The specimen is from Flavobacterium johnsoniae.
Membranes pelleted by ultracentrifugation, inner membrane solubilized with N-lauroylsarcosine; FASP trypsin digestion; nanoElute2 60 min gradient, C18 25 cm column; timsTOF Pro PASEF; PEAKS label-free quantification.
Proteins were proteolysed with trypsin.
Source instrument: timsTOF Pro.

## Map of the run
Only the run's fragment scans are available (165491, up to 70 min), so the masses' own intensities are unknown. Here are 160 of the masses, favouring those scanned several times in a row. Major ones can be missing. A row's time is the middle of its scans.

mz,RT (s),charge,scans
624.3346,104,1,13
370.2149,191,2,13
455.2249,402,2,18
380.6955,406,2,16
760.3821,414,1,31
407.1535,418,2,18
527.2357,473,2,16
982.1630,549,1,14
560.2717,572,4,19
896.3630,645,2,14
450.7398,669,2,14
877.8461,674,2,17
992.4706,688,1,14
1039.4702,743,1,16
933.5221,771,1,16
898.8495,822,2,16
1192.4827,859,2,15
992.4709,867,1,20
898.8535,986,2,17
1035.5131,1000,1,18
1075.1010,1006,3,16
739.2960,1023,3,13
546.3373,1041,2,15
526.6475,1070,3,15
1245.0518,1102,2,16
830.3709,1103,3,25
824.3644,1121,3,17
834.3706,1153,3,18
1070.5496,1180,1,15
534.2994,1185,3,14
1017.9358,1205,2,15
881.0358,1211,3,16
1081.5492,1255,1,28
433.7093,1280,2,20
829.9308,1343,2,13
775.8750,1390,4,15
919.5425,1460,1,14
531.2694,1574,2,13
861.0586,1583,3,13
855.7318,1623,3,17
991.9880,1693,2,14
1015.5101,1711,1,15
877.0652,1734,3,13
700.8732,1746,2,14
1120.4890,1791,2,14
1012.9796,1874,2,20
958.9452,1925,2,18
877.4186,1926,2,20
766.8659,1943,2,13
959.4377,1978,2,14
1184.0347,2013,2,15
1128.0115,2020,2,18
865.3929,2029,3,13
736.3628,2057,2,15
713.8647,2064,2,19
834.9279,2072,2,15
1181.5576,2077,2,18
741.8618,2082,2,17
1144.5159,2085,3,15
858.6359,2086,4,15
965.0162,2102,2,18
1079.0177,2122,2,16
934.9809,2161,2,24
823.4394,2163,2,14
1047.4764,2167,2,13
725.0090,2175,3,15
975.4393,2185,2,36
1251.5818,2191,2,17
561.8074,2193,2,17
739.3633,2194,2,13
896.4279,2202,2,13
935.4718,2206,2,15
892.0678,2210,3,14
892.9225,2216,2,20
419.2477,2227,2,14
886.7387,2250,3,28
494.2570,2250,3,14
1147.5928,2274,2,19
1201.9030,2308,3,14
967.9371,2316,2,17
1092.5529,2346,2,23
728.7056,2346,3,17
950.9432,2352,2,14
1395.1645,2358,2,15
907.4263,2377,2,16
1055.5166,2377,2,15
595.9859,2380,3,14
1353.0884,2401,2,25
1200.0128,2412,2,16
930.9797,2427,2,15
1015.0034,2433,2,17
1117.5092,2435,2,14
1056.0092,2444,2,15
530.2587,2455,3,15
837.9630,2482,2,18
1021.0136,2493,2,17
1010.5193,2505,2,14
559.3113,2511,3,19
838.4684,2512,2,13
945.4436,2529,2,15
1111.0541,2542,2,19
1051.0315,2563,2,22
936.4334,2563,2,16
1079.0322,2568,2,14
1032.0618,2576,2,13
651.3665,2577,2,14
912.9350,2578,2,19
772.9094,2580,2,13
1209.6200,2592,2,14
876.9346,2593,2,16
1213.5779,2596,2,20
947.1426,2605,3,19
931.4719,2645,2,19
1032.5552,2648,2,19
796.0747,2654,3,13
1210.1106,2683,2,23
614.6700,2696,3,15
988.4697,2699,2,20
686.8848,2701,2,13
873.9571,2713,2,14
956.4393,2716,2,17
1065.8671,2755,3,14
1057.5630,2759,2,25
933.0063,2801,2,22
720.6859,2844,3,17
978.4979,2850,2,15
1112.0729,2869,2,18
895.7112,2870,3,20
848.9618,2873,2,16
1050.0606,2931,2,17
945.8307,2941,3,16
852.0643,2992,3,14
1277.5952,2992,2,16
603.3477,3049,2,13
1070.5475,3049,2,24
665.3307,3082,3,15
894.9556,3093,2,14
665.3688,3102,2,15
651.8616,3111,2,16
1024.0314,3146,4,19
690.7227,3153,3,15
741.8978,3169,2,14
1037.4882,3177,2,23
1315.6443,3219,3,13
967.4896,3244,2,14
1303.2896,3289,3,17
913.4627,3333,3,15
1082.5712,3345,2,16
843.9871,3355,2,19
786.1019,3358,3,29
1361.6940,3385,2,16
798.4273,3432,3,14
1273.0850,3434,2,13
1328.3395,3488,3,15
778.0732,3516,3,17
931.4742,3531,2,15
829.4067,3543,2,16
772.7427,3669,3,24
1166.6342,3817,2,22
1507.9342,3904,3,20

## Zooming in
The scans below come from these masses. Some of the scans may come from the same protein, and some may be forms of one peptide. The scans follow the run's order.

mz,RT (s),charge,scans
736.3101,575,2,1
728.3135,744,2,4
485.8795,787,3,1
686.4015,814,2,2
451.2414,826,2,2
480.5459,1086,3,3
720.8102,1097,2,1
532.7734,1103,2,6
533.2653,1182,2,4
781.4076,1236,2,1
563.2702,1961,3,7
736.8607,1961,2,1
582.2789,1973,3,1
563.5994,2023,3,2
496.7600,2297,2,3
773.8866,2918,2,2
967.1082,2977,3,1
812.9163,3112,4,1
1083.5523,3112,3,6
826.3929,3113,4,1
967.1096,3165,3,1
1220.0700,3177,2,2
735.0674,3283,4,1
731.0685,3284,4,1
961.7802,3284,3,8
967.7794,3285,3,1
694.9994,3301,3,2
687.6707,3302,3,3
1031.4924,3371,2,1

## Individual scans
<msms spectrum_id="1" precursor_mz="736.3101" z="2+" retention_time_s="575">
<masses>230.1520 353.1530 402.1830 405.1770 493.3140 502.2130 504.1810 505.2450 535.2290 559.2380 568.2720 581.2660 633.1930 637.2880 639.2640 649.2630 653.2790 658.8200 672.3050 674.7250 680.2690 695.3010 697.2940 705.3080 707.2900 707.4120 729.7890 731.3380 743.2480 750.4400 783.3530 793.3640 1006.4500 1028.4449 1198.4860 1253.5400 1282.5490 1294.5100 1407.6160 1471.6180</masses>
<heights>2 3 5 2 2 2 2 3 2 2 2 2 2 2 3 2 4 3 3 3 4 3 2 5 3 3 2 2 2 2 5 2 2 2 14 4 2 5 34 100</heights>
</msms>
Assignment: IC(+57.02)GASHYNM(+15.99)QM(+15.99)K
Chance of being right: 60%
Protein: cytochrome-c oxidase (SAMN05444388_101275, A0A1M6RCL9), if the peptide is right
Annotation:
1198.49 y10
402.18 b4
230.15 y2-CH4SO
405.18 y3-NH3
505.25 y4-CH4SO
1471.62 precursor

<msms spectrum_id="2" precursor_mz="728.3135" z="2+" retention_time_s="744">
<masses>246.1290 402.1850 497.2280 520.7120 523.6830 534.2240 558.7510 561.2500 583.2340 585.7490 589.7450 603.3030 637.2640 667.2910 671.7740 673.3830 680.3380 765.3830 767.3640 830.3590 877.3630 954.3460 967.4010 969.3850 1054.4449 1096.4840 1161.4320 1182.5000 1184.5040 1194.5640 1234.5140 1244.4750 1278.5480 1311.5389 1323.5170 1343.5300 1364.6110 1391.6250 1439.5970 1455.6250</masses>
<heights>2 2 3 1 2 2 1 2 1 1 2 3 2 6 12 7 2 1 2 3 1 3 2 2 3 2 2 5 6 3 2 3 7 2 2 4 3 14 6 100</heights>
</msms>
Assignment: IC(+57.02)GASHYNM(+15.99)QMK
Chance of being right: 85%
Other possibilities: IC(+57.02)GASHYNMQM(+15.99)K (15%)
The site of the modification is ambiguous.
Protein: cytochrome-c oxidase (SAMN05444388_101275, A0A1M6RCL9)
Annotation (best match):
667.29 y5
830.36 y6 +Y
967.40 y7 +H
1054.44 y8 +S
1182.50 y10 +GA
671.77 y11++ +C(+57.02)
402.19 b4
589.75 b10++
583.23 y10-NH3++
1278.55 y11-CH4SO
1161.43 b10-NH3
246.13 a2
1455.63 precursor

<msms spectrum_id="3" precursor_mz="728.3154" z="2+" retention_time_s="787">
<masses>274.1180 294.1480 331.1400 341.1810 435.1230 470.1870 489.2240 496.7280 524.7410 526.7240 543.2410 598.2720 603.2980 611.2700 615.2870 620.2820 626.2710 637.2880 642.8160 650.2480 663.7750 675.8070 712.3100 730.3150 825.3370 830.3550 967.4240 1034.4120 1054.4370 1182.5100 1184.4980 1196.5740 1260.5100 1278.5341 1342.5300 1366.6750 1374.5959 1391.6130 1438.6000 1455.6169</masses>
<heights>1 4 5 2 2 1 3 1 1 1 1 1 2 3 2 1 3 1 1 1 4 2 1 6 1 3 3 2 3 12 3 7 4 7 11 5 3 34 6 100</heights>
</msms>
The same precursor as scan 2. A modification may sit on another residue here, which would move the fragments between the two sites. The peaks in common include that scan's y6, y8 and y10.
Assignment: IC(+57.02)GASHYNMQM(+15.99)K
Chance of being right: 98%
Protein: cytochrome-c oxidase (SAMN05444388_101275, A0A1M6RCL9)
Annotation:
294.15 y2 +M(+15.99)K
830.36 y6
967.42 y7 +H
1054.44 y8 +S
1182.51 y10 +GA
1342.53 y11 +C(+57.02)
274.12 b2 +IC(+57.02)
331.14 b3 +G
626.27 b6 +ASH
1034.41 b9 +YNM
1278.53 y11-CH4SO
598.27 a6
1455.62 precursor

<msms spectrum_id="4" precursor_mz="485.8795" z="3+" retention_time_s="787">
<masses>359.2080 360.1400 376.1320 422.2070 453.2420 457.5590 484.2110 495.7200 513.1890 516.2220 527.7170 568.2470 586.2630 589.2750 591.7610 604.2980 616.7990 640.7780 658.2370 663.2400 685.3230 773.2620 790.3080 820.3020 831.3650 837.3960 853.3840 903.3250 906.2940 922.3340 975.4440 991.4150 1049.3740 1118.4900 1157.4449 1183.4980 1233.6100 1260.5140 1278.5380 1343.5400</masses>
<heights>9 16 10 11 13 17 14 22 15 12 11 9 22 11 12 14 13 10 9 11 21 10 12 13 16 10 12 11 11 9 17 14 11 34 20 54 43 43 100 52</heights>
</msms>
Assignment: IC(+57.02)GASHYNMQM(+15.99)K
Chance of being right: 85%
Other possibilities: IC(+57.02)GASHYNM(+15.99)QMK (5%)
The site of the modification is ambiguous.
Protein: cytochrome-c oxidase (SAMN05444388_101275, A0A1M6RCL9)
Annotation (best match):
422.21 y3 +QM(+15.99)K
484.21 y7++
527.72 y8++ +S
591.76 y10++ +GA
1278.54 y11-CH4SO

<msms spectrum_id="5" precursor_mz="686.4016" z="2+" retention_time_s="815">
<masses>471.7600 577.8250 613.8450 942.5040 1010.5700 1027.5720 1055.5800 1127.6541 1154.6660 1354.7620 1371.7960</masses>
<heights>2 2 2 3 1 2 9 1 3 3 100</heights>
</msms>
Assignment: LRAEK(+57.02)SAELVAK
Chance of being right: 25%
Other possibilities: (+57.02)-LRAEKSAELVAK (5%)
The site of the modification is ambiguous.
Protein: cytochrome-c oxidase (SAMN05444388_101275, A0A1M6RCL9), if the peptide is right
Annotation (best match):
942.50 b8
471.76 b8++
1055.58 b9 +L
1154.67 b10 +V
577.83 b10++
1371.80 precursor

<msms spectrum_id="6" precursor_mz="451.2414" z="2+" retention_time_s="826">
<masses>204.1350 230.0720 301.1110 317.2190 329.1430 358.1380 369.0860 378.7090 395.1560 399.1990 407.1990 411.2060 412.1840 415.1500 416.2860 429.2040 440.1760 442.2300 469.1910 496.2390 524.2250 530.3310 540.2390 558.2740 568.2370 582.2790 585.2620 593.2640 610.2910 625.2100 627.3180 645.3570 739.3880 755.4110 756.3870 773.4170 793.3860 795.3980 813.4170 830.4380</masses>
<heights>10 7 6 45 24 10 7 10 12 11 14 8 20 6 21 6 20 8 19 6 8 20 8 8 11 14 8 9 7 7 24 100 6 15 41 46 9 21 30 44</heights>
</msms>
Assignment: AGQDNVLGK
Chance of being right: 99%
Protein: cytochrome-c oxidase (SAMN05444388_101275, A0A1M6RCL9)
Annotation:
204.14 y2 +GK
317.22 y3 +L
416.29 y4 +V
530.33 y5 +N
645.36 y6 +D
773.42 y7 +Q
830.44 y8 +G
585.26 b6
755.41 y7-H2O
756.39 y7-NH3
813.42 y8-NH3
568.24 b6-NH3
358.14 int. QDN
442.23 int. DNVL

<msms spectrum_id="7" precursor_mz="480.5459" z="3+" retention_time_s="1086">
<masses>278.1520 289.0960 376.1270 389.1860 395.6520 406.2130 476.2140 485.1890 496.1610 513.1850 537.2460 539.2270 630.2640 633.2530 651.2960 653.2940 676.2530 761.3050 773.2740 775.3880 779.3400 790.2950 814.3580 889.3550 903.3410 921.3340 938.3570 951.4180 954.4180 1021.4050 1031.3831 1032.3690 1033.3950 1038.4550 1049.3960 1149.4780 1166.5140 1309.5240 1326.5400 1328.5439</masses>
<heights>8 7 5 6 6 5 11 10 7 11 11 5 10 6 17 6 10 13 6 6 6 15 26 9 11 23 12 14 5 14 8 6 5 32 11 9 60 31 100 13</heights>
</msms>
Relative to scan 2, this peptide measures about 16.00 Da lighter. Shifted by that mass: scan 2's y5 to 651.30, y6 to 814.36, y7 to 951.42, y8 to 1038.46, y10 to 1166.51.
Assignment: IC(+57.02)GASHYNMQMK
Chance of being right: 99%
Protein: cytochrome-c oxidase (SAMN05444388_101275, A0A1M6RCL9)
Annotation:
278.15 y2 +MK
406.21 y3 +Q
537.25 y4 +M
651.30 y5 +N
814.36 y6 +Y
951.42 y7 +H
476.21 y7++
1038.46 y8 +S
1166.51 y10 +GA
1326.54 y11 +C(+57.02)
389.19 y3-NH3
1149.48 y10-NH3
1309.52 y11-NH3
289.10 int. C(+57.02)GA
376.13 int. C(+57.02)GAS

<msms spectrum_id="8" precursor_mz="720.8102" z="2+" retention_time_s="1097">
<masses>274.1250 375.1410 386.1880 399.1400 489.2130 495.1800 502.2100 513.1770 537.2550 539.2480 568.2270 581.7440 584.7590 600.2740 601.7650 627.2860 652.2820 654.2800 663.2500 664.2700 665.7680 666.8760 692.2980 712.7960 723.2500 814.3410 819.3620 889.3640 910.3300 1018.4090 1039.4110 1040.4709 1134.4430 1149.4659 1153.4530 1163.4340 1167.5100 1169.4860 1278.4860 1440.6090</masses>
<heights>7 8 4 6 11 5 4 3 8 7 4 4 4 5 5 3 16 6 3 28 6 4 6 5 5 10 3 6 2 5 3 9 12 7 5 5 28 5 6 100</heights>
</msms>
Compared with scan 7, this peptide measures about 0.99 Da heavier. Shared peaks include scan 7's y4. Moved by the same mass: scan 7's y5 to 652.28, y10 to 1167.51.
Assignment: IC(+57.02)GASHYN(+0.98)MQMK
Chance of being right: 60%
Protein: cytochrome-c oxidase (SAMN05444388_101275, A0A1M6RCL9), if the peptide is right
Annotation:
537.26 y4
652.28 y5 +N(+0.98)
1167.51 y10
664.27 y11++ +C(+57.02)
274.13 b2 +IC(+57.02)
489.21 b5 +GAS
1149.47 y10-H2O
1440.61 precursor

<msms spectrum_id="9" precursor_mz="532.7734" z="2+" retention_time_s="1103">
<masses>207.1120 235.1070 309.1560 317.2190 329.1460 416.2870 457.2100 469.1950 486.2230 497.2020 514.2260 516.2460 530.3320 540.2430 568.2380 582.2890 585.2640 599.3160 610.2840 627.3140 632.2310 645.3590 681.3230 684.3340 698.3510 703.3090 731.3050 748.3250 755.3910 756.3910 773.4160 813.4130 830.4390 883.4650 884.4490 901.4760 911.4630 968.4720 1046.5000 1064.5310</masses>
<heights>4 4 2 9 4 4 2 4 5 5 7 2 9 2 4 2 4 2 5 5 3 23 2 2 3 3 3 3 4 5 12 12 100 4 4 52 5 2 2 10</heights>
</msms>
Compared with scan 6, the neutral mass is about 163.06 Da heavier. Recurring here: that scan's y3, y4, y5, y6, y7 and y8. Shifted by that mass: scan 6's b6 to 748.33 (b7 here).
Assignment: YAGQDNVLGK
Chance of being right: 99%
Protein: cytochrome-c oxidase (SAMN05444388_101275, A0A1M6RCL9)
Annotation:
317.22 y3 +LGK
416.29 y4 +V
530.33 y5 +N
645.36 y6 +D
773.42 y7 +Q
830.44 y8 +G
901.48 y9 +A
235.11 b2 +YA
748.33 b7
756.39 y7-NH3
813.41 y8-NH3
883.47 y9-H2O
884.45 y9-NH3
632.23 b6-NH3
731.31 b7-NH3
207.11 a2
329.15 int. DNV

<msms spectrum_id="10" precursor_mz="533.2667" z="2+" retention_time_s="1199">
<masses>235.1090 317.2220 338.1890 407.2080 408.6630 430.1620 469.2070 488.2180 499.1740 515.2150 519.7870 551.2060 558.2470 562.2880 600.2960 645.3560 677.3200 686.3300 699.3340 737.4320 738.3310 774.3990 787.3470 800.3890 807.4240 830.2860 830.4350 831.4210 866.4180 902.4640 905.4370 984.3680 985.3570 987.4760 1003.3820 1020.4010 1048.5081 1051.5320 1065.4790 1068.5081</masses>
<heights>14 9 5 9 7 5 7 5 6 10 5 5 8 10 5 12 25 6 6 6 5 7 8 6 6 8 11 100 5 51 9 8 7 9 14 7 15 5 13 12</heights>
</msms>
Compared with scan 9, the neutral mass is about 0.99 Da heavier. The peaks in common include that scan's b2, y3 and y6. Moved by the same mass: scan 9's y7 to 774.40, y8 to 831.42, y9 to 902.46.
Assignment: YAGQ(+0.98)DNVLGK
Chance of being right: 95%
Protein: cytochrome-c oxidase (SAMN05444388_101275, A0A1M6RCL9)
Annotation:
317.22 y3 +LGK
645.36 y6 +DNV
774.40 y7 +Q(+0.98)
831.42 y8 +G
902.46 y9 +A
235.11 b2 +YA
407.21 y8-H2O++

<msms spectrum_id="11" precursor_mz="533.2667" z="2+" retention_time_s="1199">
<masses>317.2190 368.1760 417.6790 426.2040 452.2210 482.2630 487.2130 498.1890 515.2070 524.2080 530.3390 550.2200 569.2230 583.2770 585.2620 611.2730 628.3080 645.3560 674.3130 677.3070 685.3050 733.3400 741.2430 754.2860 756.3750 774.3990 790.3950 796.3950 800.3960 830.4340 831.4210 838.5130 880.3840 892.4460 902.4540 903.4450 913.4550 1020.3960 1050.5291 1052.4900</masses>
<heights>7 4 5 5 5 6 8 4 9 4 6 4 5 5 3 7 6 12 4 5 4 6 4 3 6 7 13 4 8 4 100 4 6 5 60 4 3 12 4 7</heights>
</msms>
The same precursor as scan 10 and at about the same time. Shared peaks include that scan's y3, y6, y7, y8 and y9.
Assignment: YAGQ(+0.98)DNVLGK
Chance of being right: 98%
Protein: cytochrome-c oxidase (SAMN05444388_101275, A0A1M6RCL9)
Annotation:
317.22 y3 +LGK
645.36 y6 +DNV
774.40 y7 +Q(+0.98)
831.42 y8 +G
902.45 y9 +A

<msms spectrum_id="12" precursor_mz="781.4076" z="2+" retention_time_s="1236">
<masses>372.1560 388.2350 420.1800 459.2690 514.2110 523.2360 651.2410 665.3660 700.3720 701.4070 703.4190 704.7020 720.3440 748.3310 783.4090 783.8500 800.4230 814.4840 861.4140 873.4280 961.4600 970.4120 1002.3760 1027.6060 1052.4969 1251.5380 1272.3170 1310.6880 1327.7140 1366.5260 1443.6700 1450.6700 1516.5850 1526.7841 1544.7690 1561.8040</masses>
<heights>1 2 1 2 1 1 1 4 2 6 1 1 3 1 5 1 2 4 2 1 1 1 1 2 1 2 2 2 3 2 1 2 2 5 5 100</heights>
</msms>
Assignment: YAGQDNVLGK(+57.02)ANVR
Chance of being right: 40%
Protein: cytochrome-c oxidase (SAMN05444388_101275, A0A1M6RCL9), if the peptide is right
Annotation:
388.24 y3 +NVR
459.27 y4 +A
701.41 y6 +GK(+57.02)
814.48 y7 +L
1027.61 y9 +NV
1327.71 y12 +GQD
748.33 b7
861.41 b8 +L
1310.69 y12-NH3

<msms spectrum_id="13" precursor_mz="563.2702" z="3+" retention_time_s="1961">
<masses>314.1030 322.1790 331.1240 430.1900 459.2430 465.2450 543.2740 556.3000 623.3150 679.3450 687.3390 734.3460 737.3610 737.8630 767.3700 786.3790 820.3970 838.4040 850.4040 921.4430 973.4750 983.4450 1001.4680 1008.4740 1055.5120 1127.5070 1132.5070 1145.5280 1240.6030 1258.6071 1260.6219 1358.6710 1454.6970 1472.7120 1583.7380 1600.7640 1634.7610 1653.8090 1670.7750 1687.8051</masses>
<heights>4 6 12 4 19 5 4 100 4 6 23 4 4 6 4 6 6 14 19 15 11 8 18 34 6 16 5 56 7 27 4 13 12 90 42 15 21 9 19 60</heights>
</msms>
Assignment: SQDVLHSAYMPHFR
Chance of being right: 99%
Protein: cytochrome-c oxidase (SAMN05444388_101275, A0A1M6RCL9)
Annotation:
459.24 y3 +HFR
556.30 y4 +P
687.34 y5 +M
850.40 y6 +Y
921.44 y7 +A
1008.47 y8 +S
1145.53 y9 +H
1258.61 y10 +L
679.35 y11++ +V
1472.71 y12 +D
1600.76 y13 +Q
331.12 b3 +SQD
430.19 b4 +V
543.27 b5 +L
767.37 b7 +HS
838.40 b8 +A
1001.47 b9 +Y
1132.51 b10 +M
1127.51 y9-H2O
1240.60 y10-H2O
1454.70 y12-H2O
1583.74 y13-NH3
314.10 b3-NH3
820.40 b8-H2O
983.45 b9-H2O
973.48 a9
1687.81 precursor
465.25 int. DVLH

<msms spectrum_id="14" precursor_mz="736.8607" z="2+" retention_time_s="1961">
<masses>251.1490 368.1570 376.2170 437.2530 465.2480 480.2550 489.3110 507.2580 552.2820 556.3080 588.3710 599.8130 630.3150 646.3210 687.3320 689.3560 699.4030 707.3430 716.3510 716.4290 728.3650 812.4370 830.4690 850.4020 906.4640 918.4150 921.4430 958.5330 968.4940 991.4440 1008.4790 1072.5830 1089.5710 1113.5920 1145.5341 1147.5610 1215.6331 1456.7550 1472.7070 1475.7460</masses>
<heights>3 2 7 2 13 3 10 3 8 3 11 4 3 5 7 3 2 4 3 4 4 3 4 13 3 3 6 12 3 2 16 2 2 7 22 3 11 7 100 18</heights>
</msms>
Relative to scan 13, the neutral mass is about 215.08 Da lighter. Recurring here: scan 13's y4, y5, y6, y7, y8 and y9. Moved by the same mass: scan 13's b7 to 552.28 (b5 here).
Assignment: DVLHSAYMPHFR
Chance of being right: 99%
Protein: cytochrome-c oxidase (SAMN05444388_101275, A0A1M6RCL9)
Annotation:
556.31 y4
687.33 y5 +M
850.40 y6 +Y
921.44 y7 +A
1008.48 y8 +S
1145.53 y9 +H
465.25 b4
552.28 b5 +S
991.44 y8-NH3
437.25 a4
1472.71 precursor

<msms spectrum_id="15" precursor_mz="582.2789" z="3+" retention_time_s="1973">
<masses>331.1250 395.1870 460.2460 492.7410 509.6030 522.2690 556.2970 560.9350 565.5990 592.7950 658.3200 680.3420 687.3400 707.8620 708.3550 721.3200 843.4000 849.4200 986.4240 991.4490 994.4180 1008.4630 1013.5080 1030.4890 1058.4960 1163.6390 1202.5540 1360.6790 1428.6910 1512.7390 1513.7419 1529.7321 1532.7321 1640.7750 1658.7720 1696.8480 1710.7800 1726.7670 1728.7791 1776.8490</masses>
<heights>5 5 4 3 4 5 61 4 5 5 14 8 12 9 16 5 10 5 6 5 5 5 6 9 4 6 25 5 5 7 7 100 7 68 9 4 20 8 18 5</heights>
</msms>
Relative to scan 13, this peptide measures about 57.03 Da heavier. The peaks in common include scan 13's b3, y4, y5 and y8. Shifted by that mass, divided by the ion's charge: that scan's b9 to 1058.50, y9 to 1202.55, y11++ to 707.86, y12 to 1529.73.
Assignment: SQDVLH(+57.02)SAYMPHFR
Chance of being right: 75%
Protein: cytochrome-c oxidase (SAMN05444388_101275, A0A1M6RCL9), if the peptide is right
Annotation:
556.30 y4
687.34 y5 +M
1008.46 y8 +SAY
1202.55 y9 +H(+57.02)
658.32 y10++ +L
707.86 y11++ +V
1529.73 y12 +D
331.13 b3 +SQD
1058.50 b9
991.45 y8-NH3
1640.78 y13-NH3
1030.49 a9
522.27 int. DVLH(+57.02)

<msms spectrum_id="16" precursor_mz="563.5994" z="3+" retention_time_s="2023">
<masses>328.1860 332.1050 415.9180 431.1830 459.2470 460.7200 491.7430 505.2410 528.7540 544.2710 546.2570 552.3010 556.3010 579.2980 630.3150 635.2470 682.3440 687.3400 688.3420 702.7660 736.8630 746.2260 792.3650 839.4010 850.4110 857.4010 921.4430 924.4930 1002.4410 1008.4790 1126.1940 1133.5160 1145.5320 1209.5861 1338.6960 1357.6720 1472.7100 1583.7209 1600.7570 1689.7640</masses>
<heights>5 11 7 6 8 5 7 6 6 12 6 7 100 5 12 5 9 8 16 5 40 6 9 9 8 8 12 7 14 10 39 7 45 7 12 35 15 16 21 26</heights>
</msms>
Relative to scan 13, this peptide measures about 0.99 Da heavier. The peaks in common include that scan's y3, y4, y5, y6, y7, y8, y9 and y12. Moved by the same mass: that scan's b3 to 332.11, b4 to 431.18, b5 to 544.27, b8 to 839.40, b9 to 1002.44.
Assignment: SQ(+0.98)DVLHSAYMPHFR
Chance of being right: 98%
Protein: cytochrome-c oxidase (SAMN05444388_101275, A0A1M6RCL9)
Annotation:
459.25 y3 +HFR
556.30 y4 +P
687.34 y5 +M
850.41 y6 +Y
921.44 y7 +A
1008.48 y8 +S
1145.53 y9 +H
1357.67 y11 +VL
1472.71 y12 +D
736.86 y12++
332.11 b3 +SQ(+0.98)D
431.18 b4 +V
544.27 b5 +L
839.40 b8 +HSA
1002.44 b9 +Y
1583.72 y13-H2O
792.37 y13-H2O++
328.19 int. DVL

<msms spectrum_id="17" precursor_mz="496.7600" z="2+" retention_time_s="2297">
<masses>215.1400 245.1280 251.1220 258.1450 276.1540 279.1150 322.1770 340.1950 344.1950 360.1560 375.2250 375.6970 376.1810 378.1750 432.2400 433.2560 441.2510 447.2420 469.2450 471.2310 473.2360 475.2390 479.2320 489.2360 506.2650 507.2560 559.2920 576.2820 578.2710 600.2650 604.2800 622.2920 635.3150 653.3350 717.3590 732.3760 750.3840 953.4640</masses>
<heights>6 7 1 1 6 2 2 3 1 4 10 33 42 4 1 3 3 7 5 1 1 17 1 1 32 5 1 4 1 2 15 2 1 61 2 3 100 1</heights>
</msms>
Assignment: ELPFMVEK
Chance of being right: 99%
Protein: cytochrome-c oxidase (SAMN05444388_101275, A0A1M6RCL9)
Annotation:
276.15 y2 +EK
375.23 y3 +V
506.27 y4 +M
653.34 y5 +F
750.38 y6 +P
375.70 y6++
432.24 y7++ +L
717.36 b6
258.15 y2-H2O
489.24 y4-NH3
635.32 y5-H2O
732.38 y6-H2O
322.18 b3-H2O
469.25 b4-H2O
215.14 a2
245.13 int. PF
251.12 int. FM-CO
279.12 int. FM
475.24 int. PFMV
604.28 int. PFMVE

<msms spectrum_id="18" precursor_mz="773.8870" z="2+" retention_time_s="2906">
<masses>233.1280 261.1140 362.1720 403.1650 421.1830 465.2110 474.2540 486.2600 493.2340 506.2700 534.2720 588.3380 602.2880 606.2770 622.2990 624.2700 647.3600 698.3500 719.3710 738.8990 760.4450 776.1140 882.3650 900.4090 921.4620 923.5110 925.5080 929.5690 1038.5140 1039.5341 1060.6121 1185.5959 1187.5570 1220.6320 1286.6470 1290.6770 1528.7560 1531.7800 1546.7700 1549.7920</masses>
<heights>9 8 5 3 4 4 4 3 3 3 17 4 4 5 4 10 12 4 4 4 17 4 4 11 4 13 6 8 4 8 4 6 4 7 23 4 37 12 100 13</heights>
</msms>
Assignment: PYTFDYLLLC(+57.02)NK
Chance of being right: 99%
Protein: cytochrome-c oxidase (SAMN05444388_101275, A0A1M6RCL9)
Annotation:
421.18 y3 +C(+57.02)NK
534.27 y4 +L
647.36 y5 +L
760.45 y6 +L
923.51 y7 +Y
1038.51 y8 +D
1185.60 y9 +F
1286.65 y10 +T
362.17 b3 +PYT
624.27 b5 +FD
900.41 b7 +YL
233.13 a2
1546.77 precursor

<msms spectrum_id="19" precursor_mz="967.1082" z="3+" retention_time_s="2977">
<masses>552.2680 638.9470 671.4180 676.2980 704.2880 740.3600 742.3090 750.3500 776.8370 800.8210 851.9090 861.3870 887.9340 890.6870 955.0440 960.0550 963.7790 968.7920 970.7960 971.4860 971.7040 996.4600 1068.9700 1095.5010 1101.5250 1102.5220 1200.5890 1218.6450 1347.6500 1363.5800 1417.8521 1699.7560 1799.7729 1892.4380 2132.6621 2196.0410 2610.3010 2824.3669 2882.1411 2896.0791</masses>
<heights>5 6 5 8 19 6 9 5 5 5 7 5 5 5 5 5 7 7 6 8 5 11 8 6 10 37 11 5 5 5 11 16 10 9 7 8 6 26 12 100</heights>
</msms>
Assignment: AQMNC(+57.02)VPGM(+15.99)VTEFAFVPTYTTAEYR
Chance of being right: 60%
Protein: cytochrome-c oxidase (SAMN05444388_101275, A0A1M6RCL9), if the peptide is right
Annotation:
740.36 y6
1101.53 y9 +PTY
1200.59 y10 +V
2196.04 y19
704.29 b6
676.30 a6

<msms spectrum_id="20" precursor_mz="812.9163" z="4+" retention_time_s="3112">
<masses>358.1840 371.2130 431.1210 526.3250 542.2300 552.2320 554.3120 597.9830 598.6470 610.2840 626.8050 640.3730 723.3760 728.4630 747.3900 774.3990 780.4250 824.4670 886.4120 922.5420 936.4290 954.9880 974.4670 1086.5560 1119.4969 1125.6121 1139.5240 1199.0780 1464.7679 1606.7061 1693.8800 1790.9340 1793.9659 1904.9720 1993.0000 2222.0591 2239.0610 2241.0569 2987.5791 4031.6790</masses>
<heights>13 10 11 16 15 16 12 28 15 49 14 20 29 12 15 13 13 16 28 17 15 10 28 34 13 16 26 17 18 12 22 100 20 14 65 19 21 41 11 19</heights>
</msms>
Assignment: LIEGINTLGVDMSDPNSQDDIVVSELHIPK
Chance of being right: 90%
Protein: cytochrome-c oxidase (SAMN05444388_101275, A0A1M6RCL9)
Annotation:
922.54 y8
1693.88 y15
1790.93 y16 +P
1993.00 y18 +SD
2239.06 y20 +DM
526.33 b5
640.37 b6 +N
1125.61 b11
2222.06 y20-NH3
Likely interfering peptide: FTLNSTTSTGEIVISYLGYENK, charge 3, m/z 813.08; its peaks: y5 610.28, y9 1086.56, b11 1139.52, b14 1464.77

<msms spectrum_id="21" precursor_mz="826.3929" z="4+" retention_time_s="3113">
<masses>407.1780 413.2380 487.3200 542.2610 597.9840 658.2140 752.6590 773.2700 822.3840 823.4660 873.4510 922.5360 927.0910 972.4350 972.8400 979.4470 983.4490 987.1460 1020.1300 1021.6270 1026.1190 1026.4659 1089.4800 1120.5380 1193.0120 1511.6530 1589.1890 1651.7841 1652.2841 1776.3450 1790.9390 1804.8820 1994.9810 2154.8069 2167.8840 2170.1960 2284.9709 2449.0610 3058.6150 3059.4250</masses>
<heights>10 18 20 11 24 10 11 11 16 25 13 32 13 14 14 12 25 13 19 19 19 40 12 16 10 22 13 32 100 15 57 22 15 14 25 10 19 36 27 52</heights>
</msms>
Assignment: LIEGINTLGVDM(+15.99)SDPNSQDDIVVSELHIPK plus a calcium ion in place of two protons (+37.947 Da), site not determined
Chance of being right: 40%
Protein: cytochrome-c oxidase (SAMN05444388_101275, A0A1M6RCL9), if the peptide is right
Annotation:
823.47 y7
922.54 y8 +V
1790.94 y16
1089.48 y19++ +M(+15.99)SD(+37.95)
2449.06 y22 +GVD
413.24 b4
3059.43 b28
1651.78 precursor++
1652.28 precursor++ isotope

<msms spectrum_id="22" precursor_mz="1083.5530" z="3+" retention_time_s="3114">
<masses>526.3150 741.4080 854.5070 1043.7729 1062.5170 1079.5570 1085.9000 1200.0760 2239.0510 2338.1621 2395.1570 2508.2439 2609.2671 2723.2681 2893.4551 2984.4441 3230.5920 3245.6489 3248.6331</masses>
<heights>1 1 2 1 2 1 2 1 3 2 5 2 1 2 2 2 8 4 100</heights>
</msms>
Assignment: LIEGINTLGVDMSDPNSQDDIVVSELHIPK
Chance of being right: 90%
Protein: cytochrome-c oxidase (SAMN05444388_101275, A0A1M6RCL9)
Annotation:
1062.52 y19++
2239.05 y20 +D
2338.16 y21 +V
2395.16 y22 +G
2508.24 y23 +L
2609.27 y24 +T
2723.27 y25 +N
2893.46 y27 +GI
526.32 b5
741.41 b7 +NT
854.51 b8 +L
3248.63 precursor

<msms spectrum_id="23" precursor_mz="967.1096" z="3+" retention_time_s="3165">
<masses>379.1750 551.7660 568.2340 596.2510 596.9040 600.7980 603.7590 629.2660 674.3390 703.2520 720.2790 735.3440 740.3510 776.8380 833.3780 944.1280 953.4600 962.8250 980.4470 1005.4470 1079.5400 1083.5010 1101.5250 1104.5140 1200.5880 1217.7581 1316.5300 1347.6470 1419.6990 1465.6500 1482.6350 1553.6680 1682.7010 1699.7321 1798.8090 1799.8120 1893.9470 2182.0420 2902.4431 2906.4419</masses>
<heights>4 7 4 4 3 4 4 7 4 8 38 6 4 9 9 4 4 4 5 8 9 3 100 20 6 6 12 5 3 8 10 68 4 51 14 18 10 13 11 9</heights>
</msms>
Assignment: AQM(+15.99)NC(+57.02)VPGMVTEFAFVPTYTTAEYR
Chance of being right: 60%
Protein: cytochrome-c oxidase (SAMN05444388_101275, A0A1M6RCL9), if the peptide is right
Annotation:
740.35 y6
1101.53 y9 +PTY
1200.59 y10 +V
600.80 y10++
1347.65 y11 +F
674.34 y11++
720.28 b6
1699.73 b15
1798.81 b16 +V
1083.50 y9-H2O
703.25 b6-NH3
1316.53 b12-H2O
1682.70 b15-NH3
1799.81 b16 isotope

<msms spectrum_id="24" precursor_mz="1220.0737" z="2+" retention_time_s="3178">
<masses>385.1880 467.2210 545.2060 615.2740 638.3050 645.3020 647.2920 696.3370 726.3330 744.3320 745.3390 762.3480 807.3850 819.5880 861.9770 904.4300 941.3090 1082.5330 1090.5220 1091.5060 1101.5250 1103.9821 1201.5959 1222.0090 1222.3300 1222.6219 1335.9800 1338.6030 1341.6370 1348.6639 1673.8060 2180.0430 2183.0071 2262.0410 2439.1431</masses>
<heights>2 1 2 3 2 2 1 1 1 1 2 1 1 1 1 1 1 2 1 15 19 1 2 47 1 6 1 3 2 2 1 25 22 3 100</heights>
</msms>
Assignment: C(+57.02)VPGMVTEFAFVPTYTTAEYR
Chance of being right: 60%
Protein: cytochrome-c oxidase (SAMN05444388_101275, A0A1M6RCL9), if the peptide is right
Annotation:
467.22 y3 +EYR
1101.53 y9
2180.04 y19
1090.52 y19++
745.34 b7
2439.14 precursor

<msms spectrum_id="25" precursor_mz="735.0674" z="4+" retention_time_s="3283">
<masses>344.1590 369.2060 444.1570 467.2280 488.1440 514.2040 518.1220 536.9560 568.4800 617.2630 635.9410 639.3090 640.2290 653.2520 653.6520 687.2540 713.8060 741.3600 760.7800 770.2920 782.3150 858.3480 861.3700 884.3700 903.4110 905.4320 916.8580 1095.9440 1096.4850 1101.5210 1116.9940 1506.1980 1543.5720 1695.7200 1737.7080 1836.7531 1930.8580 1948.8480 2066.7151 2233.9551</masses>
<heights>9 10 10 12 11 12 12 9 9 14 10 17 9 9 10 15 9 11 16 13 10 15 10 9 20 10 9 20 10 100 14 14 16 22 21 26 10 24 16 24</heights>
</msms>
Assignment: AQMNC(+57.02)VPGM(+15.99)VTEFAFVPTYTTAEYR plus a calcium ion in place of two protons (+37.947 Da), site not determined
Chance of being right: 20%
Other possibilities: AQM(+15.99)NC(+57.02)VPGMVTEFAFVPTYTTAEYR with a calcium ion in place of two protons (+37.947 Da) (unlocalised) (15%); AQMNC(+57.02)VP(+15.99)GMVTEFAFVPTYTTAEYR with a calcium ion in place of two protons (+37.947 Da); the site is not settled (5%)
The site of the modification is ambiguous.
Protein: cytochrome-c oxidase (SAMN05444388_101275, A0A1M6RCL9), if the peptide is right
Annotation (best match):
467.23 y3 +EYR
639.31 y5 +TA
903.41 y7 +YT
1101.52 y9 +PT
2233.96 y19
858.35 b8
1737.71 b15
1836.75 b16 +V
687.25 b6-NH3

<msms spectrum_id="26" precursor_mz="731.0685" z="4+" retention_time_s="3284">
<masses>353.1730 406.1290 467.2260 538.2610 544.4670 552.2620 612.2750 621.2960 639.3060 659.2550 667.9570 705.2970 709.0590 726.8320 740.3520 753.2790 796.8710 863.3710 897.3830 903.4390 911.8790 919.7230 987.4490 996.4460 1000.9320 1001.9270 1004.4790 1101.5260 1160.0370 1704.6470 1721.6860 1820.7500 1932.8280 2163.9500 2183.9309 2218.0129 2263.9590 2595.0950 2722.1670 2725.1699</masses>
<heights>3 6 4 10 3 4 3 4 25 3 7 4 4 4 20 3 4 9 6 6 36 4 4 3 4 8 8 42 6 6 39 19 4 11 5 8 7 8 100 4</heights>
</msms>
Assignment: AQMNC(+57.02)VPGMVTEFAFVPTYTTAEYR and a calcium ion in place of two protons (+37.947 Da), position not fixed by the fragments
Chance of being right: 40%
Protein: cytochrome-c oxidase (SAMN05444388_101275, A0A1M6RCL9), if the peptide is right
Annotation:
467.23 y3 +EYR
538.26 y4 +A
639.31 y5 +T
740.35 y6 +T
1004.48 y8 +TY
1101.53 y9 +P
2218.01 y19
2722.17 y23
1721.69 b15
1820.75 b16 +V
621.30 y5-H2O
987.45 y8-NH3
1704.65 b15-NH3

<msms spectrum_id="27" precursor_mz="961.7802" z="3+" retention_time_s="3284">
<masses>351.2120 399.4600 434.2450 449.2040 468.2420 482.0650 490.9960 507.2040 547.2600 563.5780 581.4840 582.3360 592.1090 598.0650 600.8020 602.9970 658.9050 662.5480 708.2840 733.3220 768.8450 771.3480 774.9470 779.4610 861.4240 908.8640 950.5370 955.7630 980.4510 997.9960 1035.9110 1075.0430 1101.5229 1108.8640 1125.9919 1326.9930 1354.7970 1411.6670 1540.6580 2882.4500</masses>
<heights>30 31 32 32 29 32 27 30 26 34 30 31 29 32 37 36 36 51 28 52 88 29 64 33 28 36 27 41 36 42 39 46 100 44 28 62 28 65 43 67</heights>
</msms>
Assignment: AQMNC(+57.02)VPGMVTEFAFVPTYTTAEYR
Chance of being right: 60%
Protein: cytochrome-c oxidase (SAMN05444388_101275, A0A1M6RCL9), if the peptide is right
Annotation:
1101.52 y9
600.80 y10++ +V
955.76 precursor-H2O+++

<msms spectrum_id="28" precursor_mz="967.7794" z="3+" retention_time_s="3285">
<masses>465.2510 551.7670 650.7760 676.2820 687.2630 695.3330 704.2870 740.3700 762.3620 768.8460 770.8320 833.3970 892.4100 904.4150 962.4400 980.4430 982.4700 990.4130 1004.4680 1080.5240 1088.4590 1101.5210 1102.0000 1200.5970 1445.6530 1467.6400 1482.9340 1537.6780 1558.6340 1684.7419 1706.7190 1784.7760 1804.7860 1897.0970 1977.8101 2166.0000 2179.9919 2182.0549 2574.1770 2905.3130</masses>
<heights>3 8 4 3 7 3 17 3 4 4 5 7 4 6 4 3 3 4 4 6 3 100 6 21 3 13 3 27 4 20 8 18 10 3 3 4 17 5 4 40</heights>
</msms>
Assignment: AQMNC(+57.02)VPGM(+15.99)VTEFAFVPTYTTAEYR isolated at M+2
Chance of being right: 40%
Other possibilities: AQMNC(+57.02)VP(+15.99)GMVTEFAFVPTYTTAEYR isolated at M+2 (20%)
The site of the modification is ambiguous.
Protein: cytochrome-c oxidase (SAMN05444388_101275, A0A1M6RCL9), if the peptide is right
Annotation (best match):
740.37 y6
1004.47 y8 +TY
1101.52 y9 +P
1200.60 y10 +V
704.29 b6
687.26 b6-NH3
465.25 int. FAFV

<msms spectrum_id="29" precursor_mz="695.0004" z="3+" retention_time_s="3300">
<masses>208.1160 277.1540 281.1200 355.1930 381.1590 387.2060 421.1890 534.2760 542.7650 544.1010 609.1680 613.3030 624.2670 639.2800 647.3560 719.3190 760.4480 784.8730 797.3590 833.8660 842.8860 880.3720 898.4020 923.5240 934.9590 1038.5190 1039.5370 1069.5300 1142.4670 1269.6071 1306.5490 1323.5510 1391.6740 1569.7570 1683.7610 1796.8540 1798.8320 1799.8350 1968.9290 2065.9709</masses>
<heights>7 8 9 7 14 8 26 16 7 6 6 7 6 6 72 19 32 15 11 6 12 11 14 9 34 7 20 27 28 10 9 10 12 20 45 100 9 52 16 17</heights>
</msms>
Against scan 18, this peptide measures about 536.22 Da heavier. The peaks in common include that scan's y3, y4, y5, y6 and y8. Moved by the same mass: that scan's b3 to 898.40 (b9 here).
Assignment: GGTALDPYTFDYLLLC(+57.02)NK with a sodium ion in place of a proton (+21.982 Da); the site is not settled
Chance of being right: 90%
Protein: cytochrome-c oxidase (SAMN05444388_101275, A0A1M6RCL9)
Annotation:
421.19 y3 +C(+57.02)NK
534.28 y4 +L
647.36 y5 +L
760.45 y6 +L
1038.52 y8 +DY
1683.76 y13
1796.85 y14 +L
1968.93 y16 +TA
797.36 b8
898.40 b9 +T
1323.55 b12 +FDY
1269.61 y10-NH3
833.87 y13-NH3++
880.37 b9-H2O
1142.47 b11-H2O
277.15 int. YL
387.21 int. LLC(+57.02)
624.27 int. PYTFD

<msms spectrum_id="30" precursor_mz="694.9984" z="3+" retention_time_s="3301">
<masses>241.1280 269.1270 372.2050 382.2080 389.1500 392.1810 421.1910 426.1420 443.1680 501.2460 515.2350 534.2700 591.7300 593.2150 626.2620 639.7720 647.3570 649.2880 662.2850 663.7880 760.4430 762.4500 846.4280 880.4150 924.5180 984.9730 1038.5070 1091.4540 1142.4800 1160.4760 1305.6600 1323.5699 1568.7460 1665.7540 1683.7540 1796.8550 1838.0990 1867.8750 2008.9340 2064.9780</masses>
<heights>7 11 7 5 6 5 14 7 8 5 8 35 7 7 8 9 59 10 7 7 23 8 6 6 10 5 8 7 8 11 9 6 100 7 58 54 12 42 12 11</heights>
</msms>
Same precursor as scan 29 and at about the same time. A modification may sit on another residue here, which would move the fragments between the two sites. Shared peaks include that scan's b12, y3, y4, y5, y6, y13 and y14.
Assignment: GGTALDPYTFDYLLLC(+57.02)NK with a sodium ion in place of a proton (+21.982 Da) (unlocalised)
Chance of being right: 90%
Protein: cytochrome-c oxidase (SAMN05444388_101275, A0A1M6RCL9)
Annotation:
421.19 y3 +C(+57.02)NK
534.27 y4 +L
647.36 y5 +L
760.44 y6 +L
1568.75 y12
1683.75 y13 +D
1796.86 y14 +L
1867.88 y15 +A
984.97 y16++ +T
1160.48 b11
1323.57 b12 +Y
372.21 y6-NH3++
1665.75 y13-H2O
2008.93 y17-NH3
269.13 b4-H2O
382.21 b5-H2O
1142.48 b11-H2O
501.25 int. LLC(+57.02)N

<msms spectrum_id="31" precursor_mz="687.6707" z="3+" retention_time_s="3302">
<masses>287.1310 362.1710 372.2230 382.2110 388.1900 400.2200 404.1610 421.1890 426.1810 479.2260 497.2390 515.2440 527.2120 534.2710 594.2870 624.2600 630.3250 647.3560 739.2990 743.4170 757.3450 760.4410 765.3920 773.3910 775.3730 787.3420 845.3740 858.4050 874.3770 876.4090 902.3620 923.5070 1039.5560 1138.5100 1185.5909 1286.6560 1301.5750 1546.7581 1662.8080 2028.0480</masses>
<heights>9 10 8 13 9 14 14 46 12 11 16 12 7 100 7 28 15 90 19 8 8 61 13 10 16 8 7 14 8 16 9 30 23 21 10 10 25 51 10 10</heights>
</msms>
Relative to scan 30, this peptide measures about 21.98 Da lighter. Shared peaks include scan 30's y3, y4, y5 and y6. Moved by the same mass: that scan's b11 to 1138.51, b12 to 1301.58, y12 to 1546.76.
Assignment: GGTALDPYTFDYLLLC(+57.02)NK
Chance of being right: 99%
Protein: cytochrome-c oxidase (SAMN05444388_101275, A0A1M6RCL9)
Annotation:
421.19 y3 +C(+57.02)NK
534.27 y4 +L
647.36 y5 +L
760.44 y6 +L
923.51 y7 +Y
1185.59 y9 +FD
1286.66 y10 +T
1546.76 y12 +PY
287.13 b4
400.22 b5 +L
515.24 b6 +D
775.37 b8 +PY
876.41 b9 +T
1138.51 b11 +FD
1301.58 b12 +Y
404.16 y3-NH3
630.33 y5-NH3
743.42 y6-NH3
382.21 b5-H2O
497.24 b6-H2O
594.29 b7-H2O
757.35 b8-H2O
858.41 b9-H2O
372.22 a5
362.17 int. PYT
527.21 int. YTFD

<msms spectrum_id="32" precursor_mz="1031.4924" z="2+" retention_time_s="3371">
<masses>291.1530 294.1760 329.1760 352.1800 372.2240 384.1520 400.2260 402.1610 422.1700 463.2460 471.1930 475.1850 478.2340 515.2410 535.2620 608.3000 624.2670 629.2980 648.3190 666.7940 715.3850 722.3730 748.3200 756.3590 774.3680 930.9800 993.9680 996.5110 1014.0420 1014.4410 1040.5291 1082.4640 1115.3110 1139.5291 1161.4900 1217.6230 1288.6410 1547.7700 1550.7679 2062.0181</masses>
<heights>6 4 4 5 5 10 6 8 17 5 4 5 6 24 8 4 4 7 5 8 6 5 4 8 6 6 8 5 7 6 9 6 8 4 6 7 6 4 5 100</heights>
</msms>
Assignment: GGTALDPYTFDYLLLC(+57.02)N(+0.98)K
Chance of being right: 25%
Protein: cytochrome-c oxidase (SAMN05444388_101275, A0A1M6RCL9), if the peptide is right
Annotation:
422.17 y3 +C(+57.02)N(+0.98)K
535.26 y4 +L
1547.77 y12
774.37 y12++
400.23 b5
515.24 b6 +D
993.97 y17-H2O++
372.22 a5
624.27 int. PYTFD

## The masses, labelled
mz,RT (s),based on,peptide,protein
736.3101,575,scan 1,IC(+57.02)GASHYNM(+15.99)QM(+15.99)K (uncertain),"cytochrome-c oxidase (A0A1M6RCL9), if the peptide is right"
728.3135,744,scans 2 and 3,IC(+57.02)GASHYNMQM(+15.99)K,cytochrome-c oxidase (A0A1M6RCL9)
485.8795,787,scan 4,IC(+57.02)GASHYNMQM(+15.99)K (site uncertain),cytochrome-c oxidase (A0A1M6RCL9)
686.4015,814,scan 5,LRAEK(+57.02)SAELVAK (only a guess),"cytochrome-c oxidase (A0A1M6RCL9), if the peptide is right"
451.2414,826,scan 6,AGQDNVLGK,cytochrome-c oxidase (A0A1M6RCL9)
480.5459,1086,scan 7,IC(+57.02)GASHYNMQMK,cytochrome-c oxidase (A0A1M6RCL9)
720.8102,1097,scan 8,IC(+57.02)GASHYN(+0.98)MQMK (uncertain),"cytochrome-c oxidase (A0A1M6RCL9), if the peptide is right"
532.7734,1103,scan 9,YAGQDNVLGK,cytochrome-c oxidase (A0A1M6RCL9)
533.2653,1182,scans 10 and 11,YAGQ(+0.98)DNVLGK,cytochrome-c oxidase (A0A1M6RCL9)
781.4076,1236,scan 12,YAGQDNVLGK(+57.02)ANVR (only a guess),"cytochrome-c oxidase (A0A1M6RCL9), if the peptide is right"
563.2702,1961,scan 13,SQDVLHSAYMPHFR,cytochrome-c oxidase (A0A1M6RCL9)
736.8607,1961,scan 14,DVLHSAYMPHFR,cytochrome-c oxidase (A0A1M6RCL9)
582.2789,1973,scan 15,SQDVLH(+57.02)SAYMPHFR (uncertain),"cytochrome-c oxidase (A0A1M6RCL9), if the peptide is right"
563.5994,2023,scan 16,SQ(+0.98)DVLHSAYMPHFR,cytochrome-c oxidase (A0A1M6RCL9)
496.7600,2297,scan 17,ELPFMVEK,cytochrome-c oxidase (A0A1M6RCL9)
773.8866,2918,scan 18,PYTFDYLLLC(+57.02)NK,cytochrome-c oxidase (A0A1M6RCL9)
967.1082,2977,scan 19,AQMNC(+57.02)VPGM(+15.99)VTEFAFVPTYTTAEYR (uncertain),"cytochrome-c oxidase (A0A1M6RCL9), if the peptide is right"
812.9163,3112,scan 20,LIEGINTLGVDMSDPNSQDDIVVSELHIPK,cytochrome-c oxidase (A0A1M6RCL9)
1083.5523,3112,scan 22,LIEGINTLGVDMSDPNSQDDIVVSELHIPK,cytochrome-c oxidase (A0A1M6RCL9)
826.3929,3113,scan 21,"LIEGINTLGVDM(+15.99)SDPNSQDDIVVSELHIPK plus a calcium ion in place of two protons (+37.947 Da), site not determined (only a guess)","cytochrome-c oxidase (A0A1M6RCL9), if the peptide is right"
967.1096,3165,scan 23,AQM(+15.99)NC(+57.02)VPGMVTEFAFVPTYTTAEYR (uncertain),"cytochrome-c oxidase (A0A1M6RCL9), if the peptide is right"
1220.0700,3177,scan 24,C(+57.02)VPGMVTEFAFVPTYTTAEYR (uncertain),"cytochrome-c oxidase (A0A1M6RCL9), if the peptide is right"
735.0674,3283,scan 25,AQMNC(+57.02)VPGM(+15.99)VTEFAFVPTYTTAEYR with a calcium ion in place of two protons (+37.947 Da); the site is not settled (only a guess),"cytochrome-c oxidase (A0A1M6RCL9), if the peptide is right"
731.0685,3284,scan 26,AQMNC(+57.02)VPGMVTEFAFVPTYTTAEYR + a calcium ion in place of two protons (+37.947 Da) (site open) (only a guess),"cytochrome-c oxidase (A0A1M6RCL9), if the peptide is right"
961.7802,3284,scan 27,AQMNC(+57.02)VPGMVTEFAFVPTYTTAEYR (uncertain),"cytochrome-c oxidase (A0A1M6RCL9), if the peptide is right"
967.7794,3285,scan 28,AQMNC(+57.02)VPGM(+15.99)VTEFAFVPTYTTAEYR isolated at M+2 (only a guess),"cytochrome-c oxidase (A0A1M6RCL9), if the peptide is right"
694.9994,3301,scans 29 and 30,"GGTALDPYTFDYLLLC(+57.02)NK and a sodium ion in place of a proton (+21.982 Da), position not fixed by the fragments",cytochrome-c oxidase (A0A1M6RCL9)
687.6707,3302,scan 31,GGTALDPYTFDYLLLC(+57.02)NK,cytochrome-c oxidase (A0A1M6RCL9)
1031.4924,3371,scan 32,GGTALDPYTFDYLLLC(+57.02)N(+0.98)K (only a guess),"cytochrome-c oxidase (A0A1M6RCL9), if the peptide is right"

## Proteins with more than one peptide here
- Scans 2, 3, 4, 6, 7, 9, 10, 11, 13, 14, 16, 17, 18, 20, 22, 29, 30 and 31: 9 peptides of cytochrome-c oxidase (SAMN05444388_101275, A0A1M6RCL9). These scans cover residues 182-191, 196-225, 235-248, 274-281 and 300-329 of its 396 residues. Scans 1, 5, 8, 12, 15, 19, 21, 23, 24, 25, 26, 27, 28 and 32 may belong here too.